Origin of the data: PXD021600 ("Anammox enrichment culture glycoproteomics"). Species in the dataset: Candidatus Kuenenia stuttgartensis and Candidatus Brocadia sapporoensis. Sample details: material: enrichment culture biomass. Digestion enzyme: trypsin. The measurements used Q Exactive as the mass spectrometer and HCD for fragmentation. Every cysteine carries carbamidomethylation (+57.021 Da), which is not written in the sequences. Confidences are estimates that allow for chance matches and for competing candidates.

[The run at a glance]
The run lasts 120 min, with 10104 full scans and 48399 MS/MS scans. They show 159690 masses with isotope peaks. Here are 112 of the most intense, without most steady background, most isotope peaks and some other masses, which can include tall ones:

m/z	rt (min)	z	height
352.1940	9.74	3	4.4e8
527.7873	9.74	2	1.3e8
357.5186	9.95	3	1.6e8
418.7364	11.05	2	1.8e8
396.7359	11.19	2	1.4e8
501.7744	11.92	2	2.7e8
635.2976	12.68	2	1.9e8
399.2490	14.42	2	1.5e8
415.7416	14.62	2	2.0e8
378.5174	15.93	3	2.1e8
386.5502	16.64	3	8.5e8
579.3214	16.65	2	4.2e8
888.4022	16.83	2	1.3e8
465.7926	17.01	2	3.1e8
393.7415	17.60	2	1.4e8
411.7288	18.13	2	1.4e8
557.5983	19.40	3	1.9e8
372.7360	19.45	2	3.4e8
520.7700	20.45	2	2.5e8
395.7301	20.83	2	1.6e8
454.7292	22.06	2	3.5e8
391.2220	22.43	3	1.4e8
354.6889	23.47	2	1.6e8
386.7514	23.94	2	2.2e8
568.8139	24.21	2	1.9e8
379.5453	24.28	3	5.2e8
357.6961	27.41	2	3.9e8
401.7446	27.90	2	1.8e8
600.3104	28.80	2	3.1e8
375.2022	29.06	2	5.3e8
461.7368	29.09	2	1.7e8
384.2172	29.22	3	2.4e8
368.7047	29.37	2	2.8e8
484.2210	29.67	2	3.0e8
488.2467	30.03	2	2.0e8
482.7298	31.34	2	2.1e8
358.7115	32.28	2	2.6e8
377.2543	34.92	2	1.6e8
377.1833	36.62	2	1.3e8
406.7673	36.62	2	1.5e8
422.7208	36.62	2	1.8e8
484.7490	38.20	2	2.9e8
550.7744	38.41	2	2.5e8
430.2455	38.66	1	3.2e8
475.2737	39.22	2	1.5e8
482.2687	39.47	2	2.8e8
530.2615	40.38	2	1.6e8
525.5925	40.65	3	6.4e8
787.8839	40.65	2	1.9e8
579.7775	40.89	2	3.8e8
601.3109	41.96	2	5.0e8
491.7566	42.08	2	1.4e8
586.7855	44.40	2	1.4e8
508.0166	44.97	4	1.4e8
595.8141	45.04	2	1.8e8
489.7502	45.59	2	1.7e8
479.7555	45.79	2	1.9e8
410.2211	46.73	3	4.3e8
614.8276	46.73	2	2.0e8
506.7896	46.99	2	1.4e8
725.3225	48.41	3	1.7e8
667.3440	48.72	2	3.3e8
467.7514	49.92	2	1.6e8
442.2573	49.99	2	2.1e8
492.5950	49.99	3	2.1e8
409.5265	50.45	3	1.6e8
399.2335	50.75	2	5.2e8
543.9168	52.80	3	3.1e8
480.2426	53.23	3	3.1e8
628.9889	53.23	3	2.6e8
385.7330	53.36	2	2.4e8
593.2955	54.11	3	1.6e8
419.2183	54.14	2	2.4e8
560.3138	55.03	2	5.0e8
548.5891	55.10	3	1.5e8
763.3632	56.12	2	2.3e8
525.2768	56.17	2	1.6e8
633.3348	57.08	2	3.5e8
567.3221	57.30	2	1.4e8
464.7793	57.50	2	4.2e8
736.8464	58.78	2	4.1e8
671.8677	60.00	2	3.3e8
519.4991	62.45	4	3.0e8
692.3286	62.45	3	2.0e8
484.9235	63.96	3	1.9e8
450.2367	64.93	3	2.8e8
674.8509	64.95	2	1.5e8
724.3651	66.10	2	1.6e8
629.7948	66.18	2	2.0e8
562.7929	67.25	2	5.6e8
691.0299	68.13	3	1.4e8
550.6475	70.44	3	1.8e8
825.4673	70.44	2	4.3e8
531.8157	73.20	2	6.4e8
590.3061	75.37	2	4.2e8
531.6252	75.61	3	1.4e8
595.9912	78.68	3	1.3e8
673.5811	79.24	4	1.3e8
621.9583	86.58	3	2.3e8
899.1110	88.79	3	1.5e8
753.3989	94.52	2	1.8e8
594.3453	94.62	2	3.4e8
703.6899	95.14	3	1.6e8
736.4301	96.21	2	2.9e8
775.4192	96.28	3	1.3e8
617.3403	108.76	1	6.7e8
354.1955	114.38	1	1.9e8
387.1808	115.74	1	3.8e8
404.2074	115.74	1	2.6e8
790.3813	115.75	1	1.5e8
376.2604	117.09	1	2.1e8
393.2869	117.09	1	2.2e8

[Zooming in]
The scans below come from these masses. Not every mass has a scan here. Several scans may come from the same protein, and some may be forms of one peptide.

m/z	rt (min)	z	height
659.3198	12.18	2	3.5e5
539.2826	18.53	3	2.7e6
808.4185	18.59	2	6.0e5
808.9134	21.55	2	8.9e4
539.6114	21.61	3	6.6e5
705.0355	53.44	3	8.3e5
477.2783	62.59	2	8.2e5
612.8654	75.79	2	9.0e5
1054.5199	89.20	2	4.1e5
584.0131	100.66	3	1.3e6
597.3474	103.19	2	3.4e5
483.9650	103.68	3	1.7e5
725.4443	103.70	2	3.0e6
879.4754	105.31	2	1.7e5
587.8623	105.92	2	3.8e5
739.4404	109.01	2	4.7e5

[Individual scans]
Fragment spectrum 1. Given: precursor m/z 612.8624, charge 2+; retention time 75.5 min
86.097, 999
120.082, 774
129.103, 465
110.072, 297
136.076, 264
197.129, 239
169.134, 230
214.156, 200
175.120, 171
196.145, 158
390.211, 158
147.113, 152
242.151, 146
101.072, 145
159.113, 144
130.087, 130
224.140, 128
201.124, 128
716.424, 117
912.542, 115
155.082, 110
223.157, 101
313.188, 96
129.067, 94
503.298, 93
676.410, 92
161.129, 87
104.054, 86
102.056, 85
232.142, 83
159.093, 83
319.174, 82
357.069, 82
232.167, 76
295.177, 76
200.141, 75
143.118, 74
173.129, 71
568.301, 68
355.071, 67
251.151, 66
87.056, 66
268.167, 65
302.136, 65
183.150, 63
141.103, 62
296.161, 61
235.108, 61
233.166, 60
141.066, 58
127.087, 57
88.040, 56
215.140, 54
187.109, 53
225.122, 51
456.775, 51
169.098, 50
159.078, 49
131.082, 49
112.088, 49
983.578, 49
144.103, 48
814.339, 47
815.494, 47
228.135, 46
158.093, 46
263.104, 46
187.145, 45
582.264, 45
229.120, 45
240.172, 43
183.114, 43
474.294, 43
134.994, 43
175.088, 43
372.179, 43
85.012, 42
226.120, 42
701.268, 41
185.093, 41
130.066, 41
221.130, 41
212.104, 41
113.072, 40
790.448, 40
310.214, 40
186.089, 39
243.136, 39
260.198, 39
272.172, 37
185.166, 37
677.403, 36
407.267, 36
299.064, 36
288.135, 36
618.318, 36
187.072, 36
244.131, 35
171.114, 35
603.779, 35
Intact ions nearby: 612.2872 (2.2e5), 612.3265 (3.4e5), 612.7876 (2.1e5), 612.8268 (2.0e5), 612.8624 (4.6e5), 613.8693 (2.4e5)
Candidate: QLAPVIEE(me)LAK
Est. probability: 50%
Protein: Thioredoxin (trxA, Q1PY25, Kuenenia stuttgartiensis), if the peptide is right
Assignments: imm L/I at 86.097; a_1 at 101.072; imm E at 102.056; y_1-H2O at 129.103; y_1-NH3 at 130.087; y_1 at 147.113; y_2-H2O at 200.141; y_2-NH3 at 201.124; a_2 at 214.156; b_2-H2O at 224.140; b_2-NH3 at 225.122; b_2 at 242.151; int(APV) at 268.167; b_3-H2O at 295.177; b_3-NH3 at 296.161; int(PVI) at 310.214; b_3 at 313.188; y_8(2+) at 456.775; y_4 at 474.294; y_6 at 716.424; y_7 at 815.494; y_8 at 912.542; y_9 at 983.578

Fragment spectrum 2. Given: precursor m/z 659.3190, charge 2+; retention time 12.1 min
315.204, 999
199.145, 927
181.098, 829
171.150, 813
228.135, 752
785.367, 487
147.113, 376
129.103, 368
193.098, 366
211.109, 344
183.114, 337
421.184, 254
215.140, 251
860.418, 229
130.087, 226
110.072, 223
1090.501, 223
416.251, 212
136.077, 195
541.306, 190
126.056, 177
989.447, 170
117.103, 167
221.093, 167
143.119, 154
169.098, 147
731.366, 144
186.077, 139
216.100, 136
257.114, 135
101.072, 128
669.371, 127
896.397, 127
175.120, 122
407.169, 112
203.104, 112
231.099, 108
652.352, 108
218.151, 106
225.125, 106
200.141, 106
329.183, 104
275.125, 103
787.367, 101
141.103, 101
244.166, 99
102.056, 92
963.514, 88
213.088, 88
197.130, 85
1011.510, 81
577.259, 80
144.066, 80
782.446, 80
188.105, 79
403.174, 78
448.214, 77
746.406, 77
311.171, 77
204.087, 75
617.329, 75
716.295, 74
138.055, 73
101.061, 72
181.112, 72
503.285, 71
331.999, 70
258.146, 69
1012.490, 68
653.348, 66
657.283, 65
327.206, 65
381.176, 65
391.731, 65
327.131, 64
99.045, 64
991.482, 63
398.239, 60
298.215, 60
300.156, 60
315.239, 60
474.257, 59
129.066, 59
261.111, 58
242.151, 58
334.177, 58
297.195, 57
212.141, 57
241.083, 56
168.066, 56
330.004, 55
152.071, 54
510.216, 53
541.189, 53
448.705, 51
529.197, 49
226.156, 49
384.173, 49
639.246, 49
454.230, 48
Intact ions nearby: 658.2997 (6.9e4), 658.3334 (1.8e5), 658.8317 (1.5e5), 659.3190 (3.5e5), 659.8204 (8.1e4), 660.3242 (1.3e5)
Candidate: LNTEENNSTPAK
Est. probability: 99%
Protein: Thioredoxin (trxA, Q1PY25, Kuenenia stuttgartiensis)
Assignments: imm E at 102.056; y_1-H2O at 129.103; y_1-NH3 at 130.087; y_1 at 147.113; a_2 at 200.141; b_2-NH3 at 211.109; y_2 at 218.151; b_2 at 228.135; y_3-H2O at 297.195; b_3-H2O at 311.171; y_3 at 315.204; b_3 at 329.183; y_4-H2O at 398.239; y_4 at 416.251; y_5 at 503.285; y_6 at 617.329; y_7 at 731.366; y_8 at 860.418; y_9 at 989.447; y_10 at 1090.501

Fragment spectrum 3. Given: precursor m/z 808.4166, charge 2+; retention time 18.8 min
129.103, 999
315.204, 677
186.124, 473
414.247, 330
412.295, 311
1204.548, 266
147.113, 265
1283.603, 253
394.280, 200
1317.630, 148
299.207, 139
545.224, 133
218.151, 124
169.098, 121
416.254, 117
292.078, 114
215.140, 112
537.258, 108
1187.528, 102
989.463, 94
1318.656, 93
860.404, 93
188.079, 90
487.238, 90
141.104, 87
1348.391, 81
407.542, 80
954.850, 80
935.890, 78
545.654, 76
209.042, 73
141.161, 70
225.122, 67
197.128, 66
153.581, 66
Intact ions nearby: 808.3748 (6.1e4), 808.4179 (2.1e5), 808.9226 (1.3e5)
Compared with scan 2, this peptide measures about 298.20 Da heavier. Shared peaks include scan 2's y_1, y_2, y_3, y_4, y_8 and y_9.
Candidate: IGKLNTEENNSTPAK
Est. probability: 90%
Protein: Thioredoxin (trxA, Q1PY25, Kuenenia stuttgartiensis)
Assignments: y_1-H2O at 129.103; int(PA-CO) at 141.104; y_1 at 147.113; int(PA) at 169.098; int(GK) at 186.124; y_2 at 218.151; b_3 at 299.207; y_3 at 315.204; b_4-H2O at 394.280; b_4 at 412.295; y_4 at 416.254; y_8 at 860.404; y_9 at 989.463; y_11-NH3 at 1187.528; y_11 at 1204.548; y_12 at 1317.630

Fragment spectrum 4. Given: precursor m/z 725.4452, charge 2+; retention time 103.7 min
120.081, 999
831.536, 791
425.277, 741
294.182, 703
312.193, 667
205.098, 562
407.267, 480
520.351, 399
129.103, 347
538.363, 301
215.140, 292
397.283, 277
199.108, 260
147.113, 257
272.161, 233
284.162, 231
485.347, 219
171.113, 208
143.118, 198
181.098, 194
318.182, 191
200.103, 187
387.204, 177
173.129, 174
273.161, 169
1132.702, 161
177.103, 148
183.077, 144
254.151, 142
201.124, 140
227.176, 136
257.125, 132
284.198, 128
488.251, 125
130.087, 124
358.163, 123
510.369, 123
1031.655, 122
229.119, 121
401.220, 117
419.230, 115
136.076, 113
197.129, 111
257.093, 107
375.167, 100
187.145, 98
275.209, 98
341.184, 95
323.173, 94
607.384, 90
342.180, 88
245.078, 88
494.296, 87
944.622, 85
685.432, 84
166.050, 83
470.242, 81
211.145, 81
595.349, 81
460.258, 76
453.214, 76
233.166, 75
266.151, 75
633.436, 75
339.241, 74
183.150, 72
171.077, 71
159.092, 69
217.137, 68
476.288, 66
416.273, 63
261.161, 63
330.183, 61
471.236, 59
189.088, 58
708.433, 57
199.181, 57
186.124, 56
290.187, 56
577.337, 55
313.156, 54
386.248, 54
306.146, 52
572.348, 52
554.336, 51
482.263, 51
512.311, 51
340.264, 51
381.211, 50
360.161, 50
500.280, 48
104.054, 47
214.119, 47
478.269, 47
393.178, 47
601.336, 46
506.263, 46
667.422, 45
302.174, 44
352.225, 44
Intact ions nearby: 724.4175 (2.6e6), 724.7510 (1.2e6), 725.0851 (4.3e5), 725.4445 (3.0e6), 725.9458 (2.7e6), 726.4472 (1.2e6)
Candidate: FGITSIPTIILFK
Est. probability: 99%
Protein: Thioredoxin (trxA, Q1PY25, Kuenenia stuttgartiensis)
Assignments: imm F at 120.081; y_1-H2O at 129.103; y_1-NH3 at 130.087; y_1 at 147.113; a_2 at 177.103; b_2 at 205.098; int(GIT-H2O) at 254.151; int(GIT) at 272.161; int(ITS-H2O) at 284.162; a_3 at 290.187; y_2 at 294.182; int(ITS) at 302.174; int(IPT) at 312.193; b_3 at 318.182; int(IIL) at 340.264; b_4-H2O at 401.220; y_3 at 407.267; y_7(2+) at 416.273; b_4 at 419.230; int(IPTI) at 425.277; a_5 at 478.269; b_5-H2O at 488.251; b_5 at 506.263; y_4 at 520.351; int(PTIIL) at 538.363; b_6-H2O at 601.336; y_5 at 633.436; int(PTIILF) at 685.432; y_7 at 831.536; y_8 at 944.622; y_9 at 1031.655; y_10 at 1132.702

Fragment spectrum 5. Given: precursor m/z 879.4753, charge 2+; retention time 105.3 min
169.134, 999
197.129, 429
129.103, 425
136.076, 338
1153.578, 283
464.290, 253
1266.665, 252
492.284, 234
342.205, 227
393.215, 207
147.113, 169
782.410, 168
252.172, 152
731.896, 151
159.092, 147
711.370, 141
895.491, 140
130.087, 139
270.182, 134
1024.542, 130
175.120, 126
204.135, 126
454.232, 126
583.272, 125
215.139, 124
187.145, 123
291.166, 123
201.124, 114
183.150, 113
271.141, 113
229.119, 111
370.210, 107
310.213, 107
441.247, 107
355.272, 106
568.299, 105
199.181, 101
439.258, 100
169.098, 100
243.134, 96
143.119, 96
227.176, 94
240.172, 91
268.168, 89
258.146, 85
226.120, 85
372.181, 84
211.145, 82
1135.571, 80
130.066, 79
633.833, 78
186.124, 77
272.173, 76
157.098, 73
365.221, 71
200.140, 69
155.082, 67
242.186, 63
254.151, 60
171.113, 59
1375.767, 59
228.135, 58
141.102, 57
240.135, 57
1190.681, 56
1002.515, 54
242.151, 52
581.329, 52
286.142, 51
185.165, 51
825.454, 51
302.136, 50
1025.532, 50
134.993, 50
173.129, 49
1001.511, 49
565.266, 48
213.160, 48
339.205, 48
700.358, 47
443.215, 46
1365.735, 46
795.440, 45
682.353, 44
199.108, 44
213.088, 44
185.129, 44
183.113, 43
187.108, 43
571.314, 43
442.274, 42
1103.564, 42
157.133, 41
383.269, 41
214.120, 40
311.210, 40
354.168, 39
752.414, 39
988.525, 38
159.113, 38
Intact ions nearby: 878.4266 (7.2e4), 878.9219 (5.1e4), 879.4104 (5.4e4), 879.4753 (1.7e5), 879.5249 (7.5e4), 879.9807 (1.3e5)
Candidate: (pyro)-QLAPVIEELAKEYSGK
Est. probability: 99%
Protein: Thioredoxin (trxA, Q1PY25, Kuenenia stuttgartiensis)
Assignments: y_1-H2O at 129.103; y_1-NH3 at 130.087; imm Y at 136.076; y_1 at 147.113; y_2-H2O at 186.124; y_2-NH3 at 187.108; a_2 at 197.129; y_2 at 204.135; a_3 at 268.168; y_3 at 291.166; int(PVI) at 310.213; int(VIE) at 342.205; int(IEE-H2O) at 354.168; a_4 at 365.221; int(IEE) at 372.181; b_4 at 393.215; int(PVIE) at 439.258; int(EELA) at 443.215; y_4 at 454.232; a_5 at 464.290; b_5 at 492.284; y_5-H2O at 565.266; int(PVIEE) at 568.299; y_5 at 583.272; y_11(2+) at 633.833; y_6 at 711.370; y_13(2+) at 731.896; y_7 at 782.410; y_8 at 895.491; y_9 at 1024.542; y_10-H2O at 1135.571; y_10 at 1153.578; y_11 at 1266.665; y_12 at 1365.735

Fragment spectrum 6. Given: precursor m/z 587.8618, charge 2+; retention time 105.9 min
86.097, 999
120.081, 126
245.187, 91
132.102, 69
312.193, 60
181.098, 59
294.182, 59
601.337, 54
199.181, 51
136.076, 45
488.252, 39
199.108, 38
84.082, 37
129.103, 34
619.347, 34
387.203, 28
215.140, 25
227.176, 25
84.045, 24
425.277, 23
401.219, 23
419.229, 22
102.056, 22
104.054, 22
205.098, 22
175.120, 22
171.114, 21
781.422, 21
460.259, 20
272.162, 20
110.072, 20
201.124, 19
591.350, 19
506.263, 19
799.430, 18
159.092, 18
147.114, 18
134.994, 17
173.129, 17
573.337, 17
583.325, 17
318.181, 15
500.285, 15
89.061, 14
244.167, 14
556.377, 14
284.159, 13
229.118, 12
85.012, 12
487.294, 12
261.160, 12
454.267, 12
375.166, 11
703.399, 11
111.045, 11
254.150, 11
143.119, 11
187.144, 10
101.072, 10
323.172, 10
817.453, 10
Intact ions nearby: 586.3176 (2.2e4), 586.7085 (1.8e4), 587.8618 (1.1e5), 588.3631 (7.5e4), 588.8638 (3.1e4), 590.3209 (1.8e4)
Relative to scan 4, the neutral mass is about 275.17 Da lighter. Shared peaks include scan 4's b_2, b_3, b_4 and b_5. Moved by the same mass: scan 4's y_3 to 132.102 (y_1 here), y_4 to 245.187 (y_2 here), y_7 to 556.377 (y_5 here).
Candidate: FGITSIPTIIL
Est. probability: 99%
Protein: Thioredoxin (trxA, Q1PY25, Kuenenia stuttgartiensis)
Assignments: imm L/I at 86.097; imm F at 120.081; y_1 at 132.102; int(GI-CO) at 143.119; int(GI) at 171.114; int(SI-CO) at 173.129; int(PT-H2O) at 181.098; int(IT-CO) at 187.144; int(PT) at 199.108; int(SI) at 201.124; b_2 at 205.098; int(IT) at 215.140; y_2-H2O at 227.176; y_2 at 245.187; int(GIT-H2O) at 254.150; int(GIT) at 272.162; int(IPT-H2O) at 294.182; int(IPT) at 312.193; b_3 at 318.181; b_4-H2O at 401.219; b_4 at 419.229; int(IPTI) at 425.277; b_5-H2O at 488.252; b_5 at 506.263; y_5 at 556.377; a_6 at 591.350; b_6-H2O at 601.337; b_6 at 619.347; b_8 at 817.453

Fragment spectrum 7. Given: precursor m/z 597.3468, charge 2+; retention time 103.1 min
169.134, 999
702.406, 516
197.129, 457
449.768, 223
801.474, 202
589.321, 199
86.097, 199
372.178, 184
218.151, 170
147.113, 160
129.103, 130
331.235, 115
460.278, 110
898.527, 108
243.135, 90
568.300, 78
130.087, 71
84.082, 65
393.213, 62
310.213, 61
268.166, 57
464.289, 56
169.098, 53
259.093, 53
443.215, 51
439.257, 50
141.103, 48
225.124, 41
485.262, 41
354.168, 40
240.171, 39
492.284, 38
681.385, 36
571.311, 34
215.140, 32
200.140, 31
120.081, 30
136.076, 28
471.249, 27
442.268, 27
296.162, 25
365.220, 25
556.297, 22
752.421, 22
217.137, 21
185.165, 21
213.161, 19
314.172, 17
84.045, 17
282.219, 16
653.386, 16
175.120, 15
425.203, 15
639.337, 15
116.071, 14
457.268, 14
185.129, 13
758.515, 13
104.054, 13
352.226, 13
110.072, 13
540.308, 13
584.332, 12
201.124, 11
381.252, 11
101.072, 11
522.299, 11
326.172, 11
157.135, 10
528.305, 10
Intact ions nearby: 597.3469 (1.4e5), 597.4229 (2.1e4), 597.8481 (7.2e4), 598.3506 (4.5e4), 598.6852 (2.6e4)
Against scan 5, this peptide measures about 564.26 Da lighter. Shared peaks include that scan's b_4, b_5 and y_1. Shifted by that mass: that scan's y_7 to 218.151 (y_2 here), y_8 to 331.235 (y_3 here), y_9 to 460.278 (y_4 here), y_10 to 589.321 (y_5 here), y_11 to 702.406 (y_6 here).
Candidate: (pyro)-QLAPVIEELAK
Est. probability: 99%
Protein: Thioredoxin (trxA, Q1PY25, Kuenenia stuttgartiensis)
Assignments: a_1 at 84.045; imm K-NH3 at 84.082; imm L/I at 86.097; imm Q at 101.072; y_1-H2O at 129.103; y_1-NH3 at 130.087; int(AP-CO) at 141.103; y_1 at 147.113; int(LA-CO) at 157.135; int(AP) at 169.098; int(LA) at 185.129; int(VI-CO) at 185.165; a_2 at 197.129; y_2-H2O at 200.140; y_2-NH3 at 201.124; int(VI) at 213.161; int(IE-CO) at 215.140; y_2 at 218.151; b_2 at 225.124; int(IE) at 243.135; int(EE) at 259.093; a_3 at 268.166; b_3 at 296.162; int(PVI) at 310.213; int(ELA) at 314.172; y_3 at 331.235; int(IEE-H2O) at 354.168; a_4 at 365.220; int(IEE) at 372.178; int(LAPV) at 381.252; b_4 at 393.213; int(PVIE) at 439.257; y_4-H2O at 442.268; int(EELA) at 443.215; y_8(2+) at 449.768; y_4 at 460.278; a_5 at 464.289; int(VIEE) at 471.249; int(IEEL) at 485.262; b_5 at 492.284; int(PVIEE) at 568.300; y_5-H2O at 571.311; y_5 at 589.321; int(PVIEEL) at 681.385; y_6 at 702.406; y_7 at 801.474; y_8 at 898.527

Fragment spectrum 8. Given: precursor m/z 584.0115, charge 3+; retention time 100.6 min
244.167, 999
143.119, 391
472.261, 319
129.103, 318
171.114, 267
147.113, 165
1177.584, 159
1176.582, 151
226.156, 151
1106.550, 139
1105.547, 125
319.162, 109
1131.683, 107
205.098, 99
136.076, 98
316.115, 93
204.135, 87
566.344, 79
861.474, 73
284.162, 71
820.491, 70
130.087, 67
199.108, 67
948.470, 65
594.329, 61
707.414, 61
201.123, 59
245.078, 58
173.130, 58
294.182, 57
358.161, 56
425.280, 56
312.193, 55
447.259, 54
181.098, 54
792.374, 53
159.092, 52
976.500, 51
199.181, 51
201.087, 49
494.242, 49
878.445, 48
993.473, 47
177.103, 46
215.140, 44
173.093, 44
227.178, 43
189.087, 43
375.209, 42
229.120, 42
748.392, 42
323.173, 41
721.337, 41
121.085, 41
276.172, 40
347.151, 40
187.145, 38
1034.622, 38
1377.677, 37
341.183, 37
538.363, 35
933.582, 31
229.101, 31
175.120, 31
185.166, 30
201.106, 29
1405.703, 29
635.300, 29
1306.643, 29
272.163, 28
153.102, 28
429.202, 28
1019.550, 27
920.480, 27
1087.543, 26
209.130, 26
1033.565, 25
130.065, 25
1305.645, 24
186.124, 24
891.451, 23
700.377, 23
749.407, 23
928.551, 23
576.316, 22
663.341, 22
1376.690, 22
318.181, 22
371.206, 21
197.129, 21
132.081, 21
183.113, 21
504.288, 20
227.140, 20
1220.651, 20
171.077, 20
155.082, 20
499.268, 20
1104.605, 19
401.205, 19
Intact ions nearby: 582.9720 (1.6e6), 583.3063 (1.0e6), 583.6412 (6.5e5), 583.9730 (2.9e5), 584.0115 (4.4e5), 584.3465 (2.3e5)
Against scan 4, this peptide measures about 300.14 Da heavier. The peaks in common include scan 4's b_2, b_3 and y_1. Shifted by that mass: scan 4's y_2 to 594.329 (y_5 here), y_3 to 707.414 (y_6 here), y_4 to 820.491 (y_7 here), y_5 to 933.582 (y_8 here), y_7 to 1131.683 (y_10 here).
Candidate: FGITSIPTIILFKN(deam)GK
Est. probability: 99%
Protein: Thioredoxin (trxA, Q1PY25, Kuenenia stuttgartiensis)
Assignments: y_1-H2O at 129.103; y_1-NH3 at 130.087; y_1 at 147.113; a_2 at 177.103; y_2-H2O at 186.124; y_2 at 204.135; b_2 at 205.098; b_3 at 318.181; y_3 at 319.162; y_4 at 447.259; y_10(2+) at 566.344; y_5 at 594.329; y_6 at 707.414; y_7 at 820.491; y_8 at 933.582; y_9 at 1034.622; y_10 at 1131.683

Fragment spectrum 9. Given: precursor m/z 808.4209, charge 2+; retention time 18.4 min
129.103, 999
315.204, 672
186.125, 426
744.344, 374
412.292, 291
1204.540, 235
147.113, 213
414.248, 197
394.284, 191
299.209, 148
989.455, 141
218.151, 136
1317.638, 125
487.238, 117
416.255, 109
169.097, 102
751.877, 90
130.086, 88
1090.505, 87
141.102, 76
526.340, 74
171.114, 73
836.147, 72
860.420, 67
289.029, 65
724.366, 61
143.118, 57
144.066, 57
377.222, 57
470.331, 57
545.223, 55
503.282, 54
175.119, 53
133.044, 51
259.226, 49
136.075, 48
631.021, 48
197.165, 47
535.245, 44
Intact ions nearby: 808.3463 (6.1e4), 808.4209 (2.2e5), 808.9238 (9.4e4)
Same precursor as scan 3 and at about the same time. The peaks in common include that scan's y_1, y_2, y_3, y_4, y_8, y_9, y_11 and y_12.
Candidate: IGKLNTEENNSTPAK
Est. probability: 99%
Protein: Thioredoxin (trxA, Q1PY25, Kuenenia stuttgartiensis)
Assignments: y_1-H2O at 129.103; y_1-NH3 at 130.086; int(PA-CO) at 141.102; a_2 at 143.118; y_1 at 147.113; int(PA) at 169.097; b_2 at 171.114; int(GK) at 186.125; y_2 at 218.151; b_3 at 299.209; y_3 at 315.204; b_4-H2O at 394.284; b_4 at 412.292; y_4 at 416.255; y_5 at 503.282; b_5 at 526.340; y_14(2+) at 751.877; y_8 at 860.420; y_9 at 989.455; y_10 at 1090.505; y_11 at 1204.540; y_12 at 1317.638

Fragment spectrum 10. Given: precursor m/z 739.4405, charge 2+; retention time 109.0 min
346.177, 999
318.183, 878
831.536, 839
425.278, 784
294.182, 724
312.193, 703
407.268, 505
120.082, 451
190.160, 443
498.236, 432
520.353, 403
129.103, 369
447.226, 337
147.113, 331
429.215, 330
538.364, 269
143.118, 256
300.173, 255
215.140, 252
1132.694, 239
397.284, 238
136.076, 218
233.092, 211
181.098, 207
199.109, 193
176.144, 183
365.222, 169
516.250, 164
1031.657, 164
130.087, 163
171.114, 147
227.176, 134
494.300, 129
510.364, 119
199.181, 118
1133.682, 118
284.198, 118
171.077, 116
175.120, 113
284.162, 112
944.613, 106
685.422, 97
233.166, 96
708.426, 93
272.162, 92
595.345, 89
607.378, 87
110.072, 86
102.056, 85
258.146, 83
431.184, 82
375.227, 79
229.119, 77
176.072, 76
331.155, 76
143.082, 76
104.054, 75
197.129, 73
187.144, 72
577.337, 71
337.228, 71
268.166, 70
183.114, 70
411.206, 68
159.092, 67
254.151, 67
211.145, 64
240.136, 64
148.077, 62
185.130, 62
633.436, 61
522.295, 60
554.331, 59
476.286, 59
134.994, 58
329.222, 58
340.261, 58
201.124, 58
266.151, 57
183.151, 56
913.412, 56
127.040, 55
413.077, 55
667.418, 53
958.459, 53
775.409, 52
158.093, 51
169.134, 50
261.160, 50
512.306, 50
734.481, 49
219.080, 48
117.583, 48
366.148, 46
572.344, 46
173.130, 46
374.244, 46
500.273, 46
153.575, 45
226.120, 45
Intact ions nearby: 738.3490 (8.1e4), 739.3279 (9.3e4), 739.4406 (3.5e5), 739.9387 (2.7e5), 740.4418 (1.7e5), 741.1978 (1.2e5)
Relative to scan 4, this peptide measures about 27.99 Da heavier. Shared peaks include that scan's y_2, y_3, y_4, y_5, y_7, y_8, y_9 and y_10. Moved by the same mass: scan 4's b_2 to 233.092, b_3 to 346.177, b_4 to 447.226.
Candidate: (fo)-FGITSIPTIILFK
Est. probability: 90%
Protein: Thioredoxin (trxA, Q1PY25, Kuenenia stuttgartiensis)
Assignments: imm F at 120.082; y_1-H2O at 129.103; y_1-NH3 at 130.087; int(GI-CO) at 143.118; y_1 at 147.113; a_1 at 148.077; int(GI) at 171.114; int(SI-CO) at 173.130; b_1 at 176.072; int(PT-H2O) at 181.098; int(SI-H2O) at 183.114; int(IP-CO) at 183.151; int(IT-CO) at 187.144; int(IT-H2O) at 197.129; int(PT) at 199.109; int(II-CO) at 199.181; int(SI) at 201.124; int(IP) at 211.145; int(IT) at 215.140; int(II) at 227.176; b_2 at 233.092; int(LF-CO) at 233.166; int(GIT-H2O) at 254.151; int(LF) at 261.160; int(GIT) at 272.162; y_2 at 294.182; int(IPT) at 312.193; a_3 at 318.183; int(IIL) at 340.261; b_3 at 346.177; int(ILF) at 374.244; y_3 at 407.268; int(IPTI) at 425.278; b_4-H2O at 429.215; b_4 at 447.226; b_5-H2O at 516.250; y_4 at 520.353; int(PTIIL) at 538.364; y_5 at 633.436; y_6 at 734.481; y_7 at 831.536; y_8 at 944.613; y_9 at 1031.657; y_10 at 1132.694

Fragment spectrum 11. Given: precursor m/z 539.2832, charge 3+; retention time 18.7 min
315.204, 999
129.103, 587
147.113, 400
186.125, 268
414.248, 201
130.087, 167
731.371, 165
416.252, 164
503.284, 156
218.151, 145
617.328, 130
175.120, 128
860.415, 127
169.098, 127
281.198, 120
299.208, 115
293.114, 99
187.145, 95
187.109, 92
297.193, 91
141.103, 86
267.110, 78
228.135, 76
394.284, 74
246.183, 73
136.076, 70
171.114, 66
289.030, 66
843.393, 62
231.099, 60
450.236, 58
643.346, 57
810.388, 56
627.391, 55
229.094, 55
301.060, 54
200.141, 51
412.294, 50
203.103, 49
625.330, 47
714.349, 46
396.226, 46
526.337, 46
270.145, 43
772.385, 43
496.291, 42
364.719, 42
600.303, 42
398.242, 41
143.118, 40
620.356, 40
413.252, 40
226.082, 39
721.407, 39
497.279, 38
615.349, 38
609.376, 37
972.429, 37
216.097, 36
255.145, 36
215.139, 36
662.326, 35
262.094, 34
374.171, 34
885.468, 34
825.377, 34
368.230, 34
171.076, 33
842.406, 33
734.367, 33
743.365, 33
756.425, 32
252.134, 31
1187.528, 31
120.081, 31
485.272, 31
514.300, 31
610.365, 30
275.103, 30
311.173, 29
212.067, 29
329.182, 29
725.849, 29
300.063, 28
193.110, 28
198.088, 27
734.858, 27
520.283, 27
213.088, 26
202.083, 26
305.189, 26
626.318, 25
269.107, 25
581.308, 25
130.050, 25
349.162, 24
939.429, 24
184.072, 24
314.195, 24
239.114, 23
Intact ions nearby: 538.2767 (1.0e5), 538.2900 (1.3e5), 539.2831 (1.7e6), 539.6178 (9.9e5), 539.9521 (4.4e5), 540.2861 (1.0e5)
The same neutral mass as scan 9, at another charge and at about the same time. Shared peaks include that scan's b_4, b_5, y_1, y_2, y_3, y_4, y_5 and y_8.
Candidate: IGKLNTEENNSTPAK
Est. probability: 99%
Protein: Thioredoxin (trxA, Q1PY25, Kuenenia stuttgartiensis)
Assignments: y_1-H2O at 129.103; y_1-NH3 at 130.087; b_3-H2O(2+) at 141.103; a_2 at 143.118; y_1 at 147.113; int(PA) at 169.098; b_2 at 171.114; int(NS-H2O) at 184.072; int(GK) at 186.125; int(NT-H2O) at 198.088; y_2-H2O at 200.141; int(NS) at 202.083; int(TE-CO) at 203.103; int(TE-H2O) at 213.088; int(NT) at 216.097; y_2 at 218.151; int(LN) at 228.135; int(NN) at 229.094; int(TE) at 231.099; int(TPA-H2O) at 252.134; int(TPA) at 270.145; b_3-H2O at 281.198; y_3-H2O at 297.193; b_3 at 299.208; b_6-H2O(2+) at 305.189; int(LNT-H2O) at 311.173; b_6(2+) at 314.195; y_3 at 315.204; int(LNT) at 329.182; b_4-H2O at 394.284; y_4-H2O at 398.242; b_4 at 412.294; int(GKLN) at 413.252; y_4 at 416.252; y_5-H2O at 485.272; y_5 at 503.284; b_5 at 526.337; y_6-NH3 at 600.303; b_6-H2O at 609.376; y_6 at 617.328; b_6 at 627.391; y_7-NH3 at 714.349; y_7 at 731.371; y_14-NH3(2+) at 743.365; b_7 at 756.425; y_8-H2O at 842.406; y_8-NH3 at 843.393; y_8 at 860.415; b_8 at 885.468; y_9-NH3 at 972.429; y_11-NH3 at 1187.528

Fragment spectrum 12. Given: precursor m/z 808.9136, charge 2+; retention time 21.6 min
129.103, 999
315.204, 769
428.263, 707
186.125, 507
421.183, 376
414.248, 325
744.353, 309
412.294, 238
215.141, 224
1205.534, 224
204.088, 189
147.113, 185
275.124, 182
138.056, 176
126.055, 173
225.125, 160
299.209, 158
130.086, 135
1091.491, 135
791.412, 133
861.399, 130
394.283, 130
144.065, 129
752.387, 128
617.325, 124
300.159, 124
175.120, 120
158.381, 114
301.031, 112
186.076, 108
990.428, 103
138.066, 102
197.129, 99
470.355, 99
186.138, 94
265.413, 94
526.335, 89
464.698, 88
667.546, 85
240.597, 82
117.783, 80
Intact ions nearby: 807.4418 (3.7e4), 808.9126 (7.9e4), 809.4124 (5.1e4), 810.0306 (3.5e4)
Against scan 11, the neutral mass is about 0.98 Da heavier. Shared peaks include scan 11's b_3, b_4, b_5, y_1, y_3 and y_6. Shifted by that mass: that scan's y_8 to 861.399.
Candidate: IGKLNTEEN(deam)NSTPAK
Est. probability: 95%
Protein: Thioredoxin (trxA, Q1PY25, Kuenenia stuttgartiensis)
Assignments: y_1-H2O at 129.103; y_1-NH3 at 130.086; y_1 at 147.113; b_3 at 299.209; y_3 at 315.204; b_4-H2O at 394.283; b_4 at 412.294; b_5 at 526.335; y_6 at 617.325; y_8 at 861.399; y_10 at 1091.491; y_11 at 1205.534

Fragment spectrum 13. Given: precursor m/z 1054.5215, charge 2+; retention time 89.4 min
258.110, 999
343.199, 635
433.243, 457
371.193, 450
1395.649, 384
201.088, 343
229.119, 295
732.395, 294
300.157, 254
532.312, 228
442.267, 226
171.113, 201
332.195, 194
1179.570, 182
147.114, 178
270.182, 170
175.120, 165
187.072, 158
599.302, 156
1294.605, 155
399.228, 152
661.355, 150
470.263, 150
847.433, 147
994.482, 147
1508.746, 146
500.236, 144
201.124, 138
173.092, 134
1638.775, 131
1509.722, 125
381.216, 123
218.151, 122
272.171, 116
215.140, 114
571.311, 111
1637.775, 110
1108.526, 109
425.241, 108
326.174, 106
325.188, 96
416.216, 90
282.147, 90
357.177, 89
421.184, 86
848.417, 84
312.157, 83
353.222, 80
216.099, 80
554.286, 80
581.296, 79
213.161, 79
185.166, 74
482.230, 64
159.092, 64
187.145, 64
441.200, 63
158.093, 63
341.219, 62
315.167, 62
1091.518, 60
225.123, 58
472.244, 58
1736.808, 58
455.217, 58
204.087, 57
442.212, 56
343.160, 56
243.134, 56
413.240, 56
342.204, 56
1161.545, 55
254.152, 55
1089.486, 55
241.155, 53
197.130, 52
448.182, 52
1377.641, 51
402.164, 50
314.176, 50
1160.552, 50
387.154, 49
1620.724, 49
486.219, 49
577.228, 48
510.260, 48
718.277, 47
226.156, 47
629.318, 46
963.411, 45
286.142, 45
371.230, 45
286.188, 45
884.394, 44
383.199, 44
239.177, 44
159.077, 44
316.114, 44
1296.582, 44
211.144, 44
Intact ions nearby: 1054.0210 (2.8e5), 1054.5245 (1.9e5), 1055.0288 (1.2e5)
Candidate: AEGLVEITDANFDAEVTNAK picked at isotope +1
Est. probability: 99%
Protein: Thioredoxin (trxA, Q1PY25, Kuenenia stuttgartiensis)
Assignments: y_1 at 147.114; int(EG-CO) at 159.077; int(GL) at 171.113; a_2 at 173.092; int(LV-CO) at 185.166; int(EG) at 187.072; int(IT-CO) at 187.145; int(IT-H2O) at 197.130; b_2 at 201.088; y_2-NH3 at 201.124; int(LV) at 213.161; int(IT) at 215.140; int(TN) at 216.099; y_2 at 218.151; int(EI-H2O) at 225.123; int(VE) at 229.119; int(EI) at 243.134; b_3 at 258.110; int(GLV) at 270.182; int(EGL-H2O) at 282.147; int(EGL) at 300.157; y_3-NH3 at 315.167; int(DAE) at 316.114; y_3 at 332.195; int(LVE) at 342.204; a_4 at 343.199; b_4 at 371.193; int(EGLV) at 399.228; int(TDAN) at 402.164; y_4-NH3 at 416.216; y_4 at 433.243; a_5 at 442.267; int(DANF) at 448.182; b_5 at 470.263; y_5 at 532.312; a_6 at 571.311; b_6-H2O at 581.296; b_6 at 599.302; y_6 at 661.355; y_7 at 732.395; y_9 at 994.482; y_10 at 1108.526; y_11 at 1179.570; y_12 at 1294.605; y_13-H2O at 1377.641; y_13 at 1395.649; y_14 at 1508.746; y_15 at 1637.775; y_15+i at 1638.775

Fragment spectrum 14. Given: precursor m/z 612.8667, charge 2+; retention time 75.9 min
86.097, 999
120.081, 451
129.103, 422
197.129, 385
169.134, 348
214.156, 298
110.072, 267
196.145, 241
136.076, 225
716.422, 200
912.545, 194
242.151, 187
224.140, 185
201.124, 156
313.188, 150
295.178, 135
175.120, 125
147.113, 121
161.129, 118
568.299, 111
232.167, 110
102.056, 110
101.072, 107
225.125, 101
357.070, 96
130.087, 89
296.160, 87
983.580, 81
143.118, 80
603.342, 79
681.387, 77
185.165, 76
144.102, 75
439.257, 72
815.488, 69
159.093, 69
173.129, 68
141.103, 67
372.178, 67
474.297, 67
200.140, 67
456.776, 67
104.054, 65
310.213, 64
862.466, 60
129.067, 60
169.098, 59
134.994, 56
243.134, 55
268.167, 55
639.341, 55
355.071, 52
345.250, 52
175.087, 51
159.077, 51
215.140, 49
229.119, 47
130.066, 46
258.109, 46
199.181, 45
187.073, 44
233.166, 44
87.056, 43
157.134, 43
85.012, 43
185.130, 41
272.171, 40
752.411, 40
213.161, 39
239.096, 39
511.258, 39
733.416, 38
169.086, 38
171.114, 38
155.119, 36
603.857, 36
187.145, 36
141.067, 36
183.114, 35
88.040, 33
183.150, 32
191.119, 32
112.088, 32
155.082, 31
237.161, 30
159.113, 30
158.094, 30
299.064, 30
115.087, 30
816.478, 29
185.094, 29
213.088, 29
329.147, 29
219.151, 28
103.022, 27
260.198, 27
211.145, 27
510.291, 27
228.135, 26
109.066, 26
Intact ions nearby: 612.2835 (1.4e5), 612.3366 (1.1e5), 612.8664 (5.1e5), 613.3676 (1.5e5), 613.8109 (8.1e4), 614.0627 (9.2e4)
Candidate: unknown

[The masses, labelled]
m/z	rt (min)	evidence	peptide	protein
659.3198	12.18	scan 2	LNTEENNSTPAK	trxA
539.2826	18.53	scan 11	IGKLNTEENNSTPAK	trxA
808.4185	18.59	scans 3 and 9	IGKLNTEENNSTPAK	trxA
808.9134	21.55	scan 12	IGKLNTEEN(deam)NSTPAK	trxA
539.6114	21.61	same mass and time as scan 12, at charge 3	IGKLNTEEN(deam)NSTPAK	trxA
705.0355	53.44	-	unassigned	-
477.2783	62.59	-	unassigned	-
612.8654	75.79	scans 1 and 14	QLAPVIEE(me)LAK (only a guess)	trxA, if the peptide is right
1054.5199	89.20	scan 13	AEGLVEITDANFDAEVTNAK picked at isotope +1	trxA
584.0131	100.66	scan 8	FGITSIPTIILFKN(deam)GK	trxA
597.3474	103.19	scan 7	(pyro)-QLAPVIEELAK	trxA
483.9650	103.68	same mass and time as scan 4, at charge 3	FGITSIPTIILFK	trxA
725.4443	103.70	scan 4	FGITSIPTIILFK	trxA
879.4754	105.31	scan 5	(pyro)-QLAPVIEELAKEYSGK	trxA
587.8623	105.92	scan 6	FGITSIPTIIL	trxA
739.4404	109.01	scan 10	(fo)-FGITSIPTIILFK	trxA

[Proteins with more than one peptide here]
- Scans 2, 3, 4, 5, 6, 7, 8, 9, 10, 11, 12 and 13: 8 peptides of Thioredoxin (trxA, Q1PY25, Kuenenia stuttgartiensis). These scans cover residues 2-21, 38-53 and 56-86 of its 108 residues. Scan 1 may belong here too.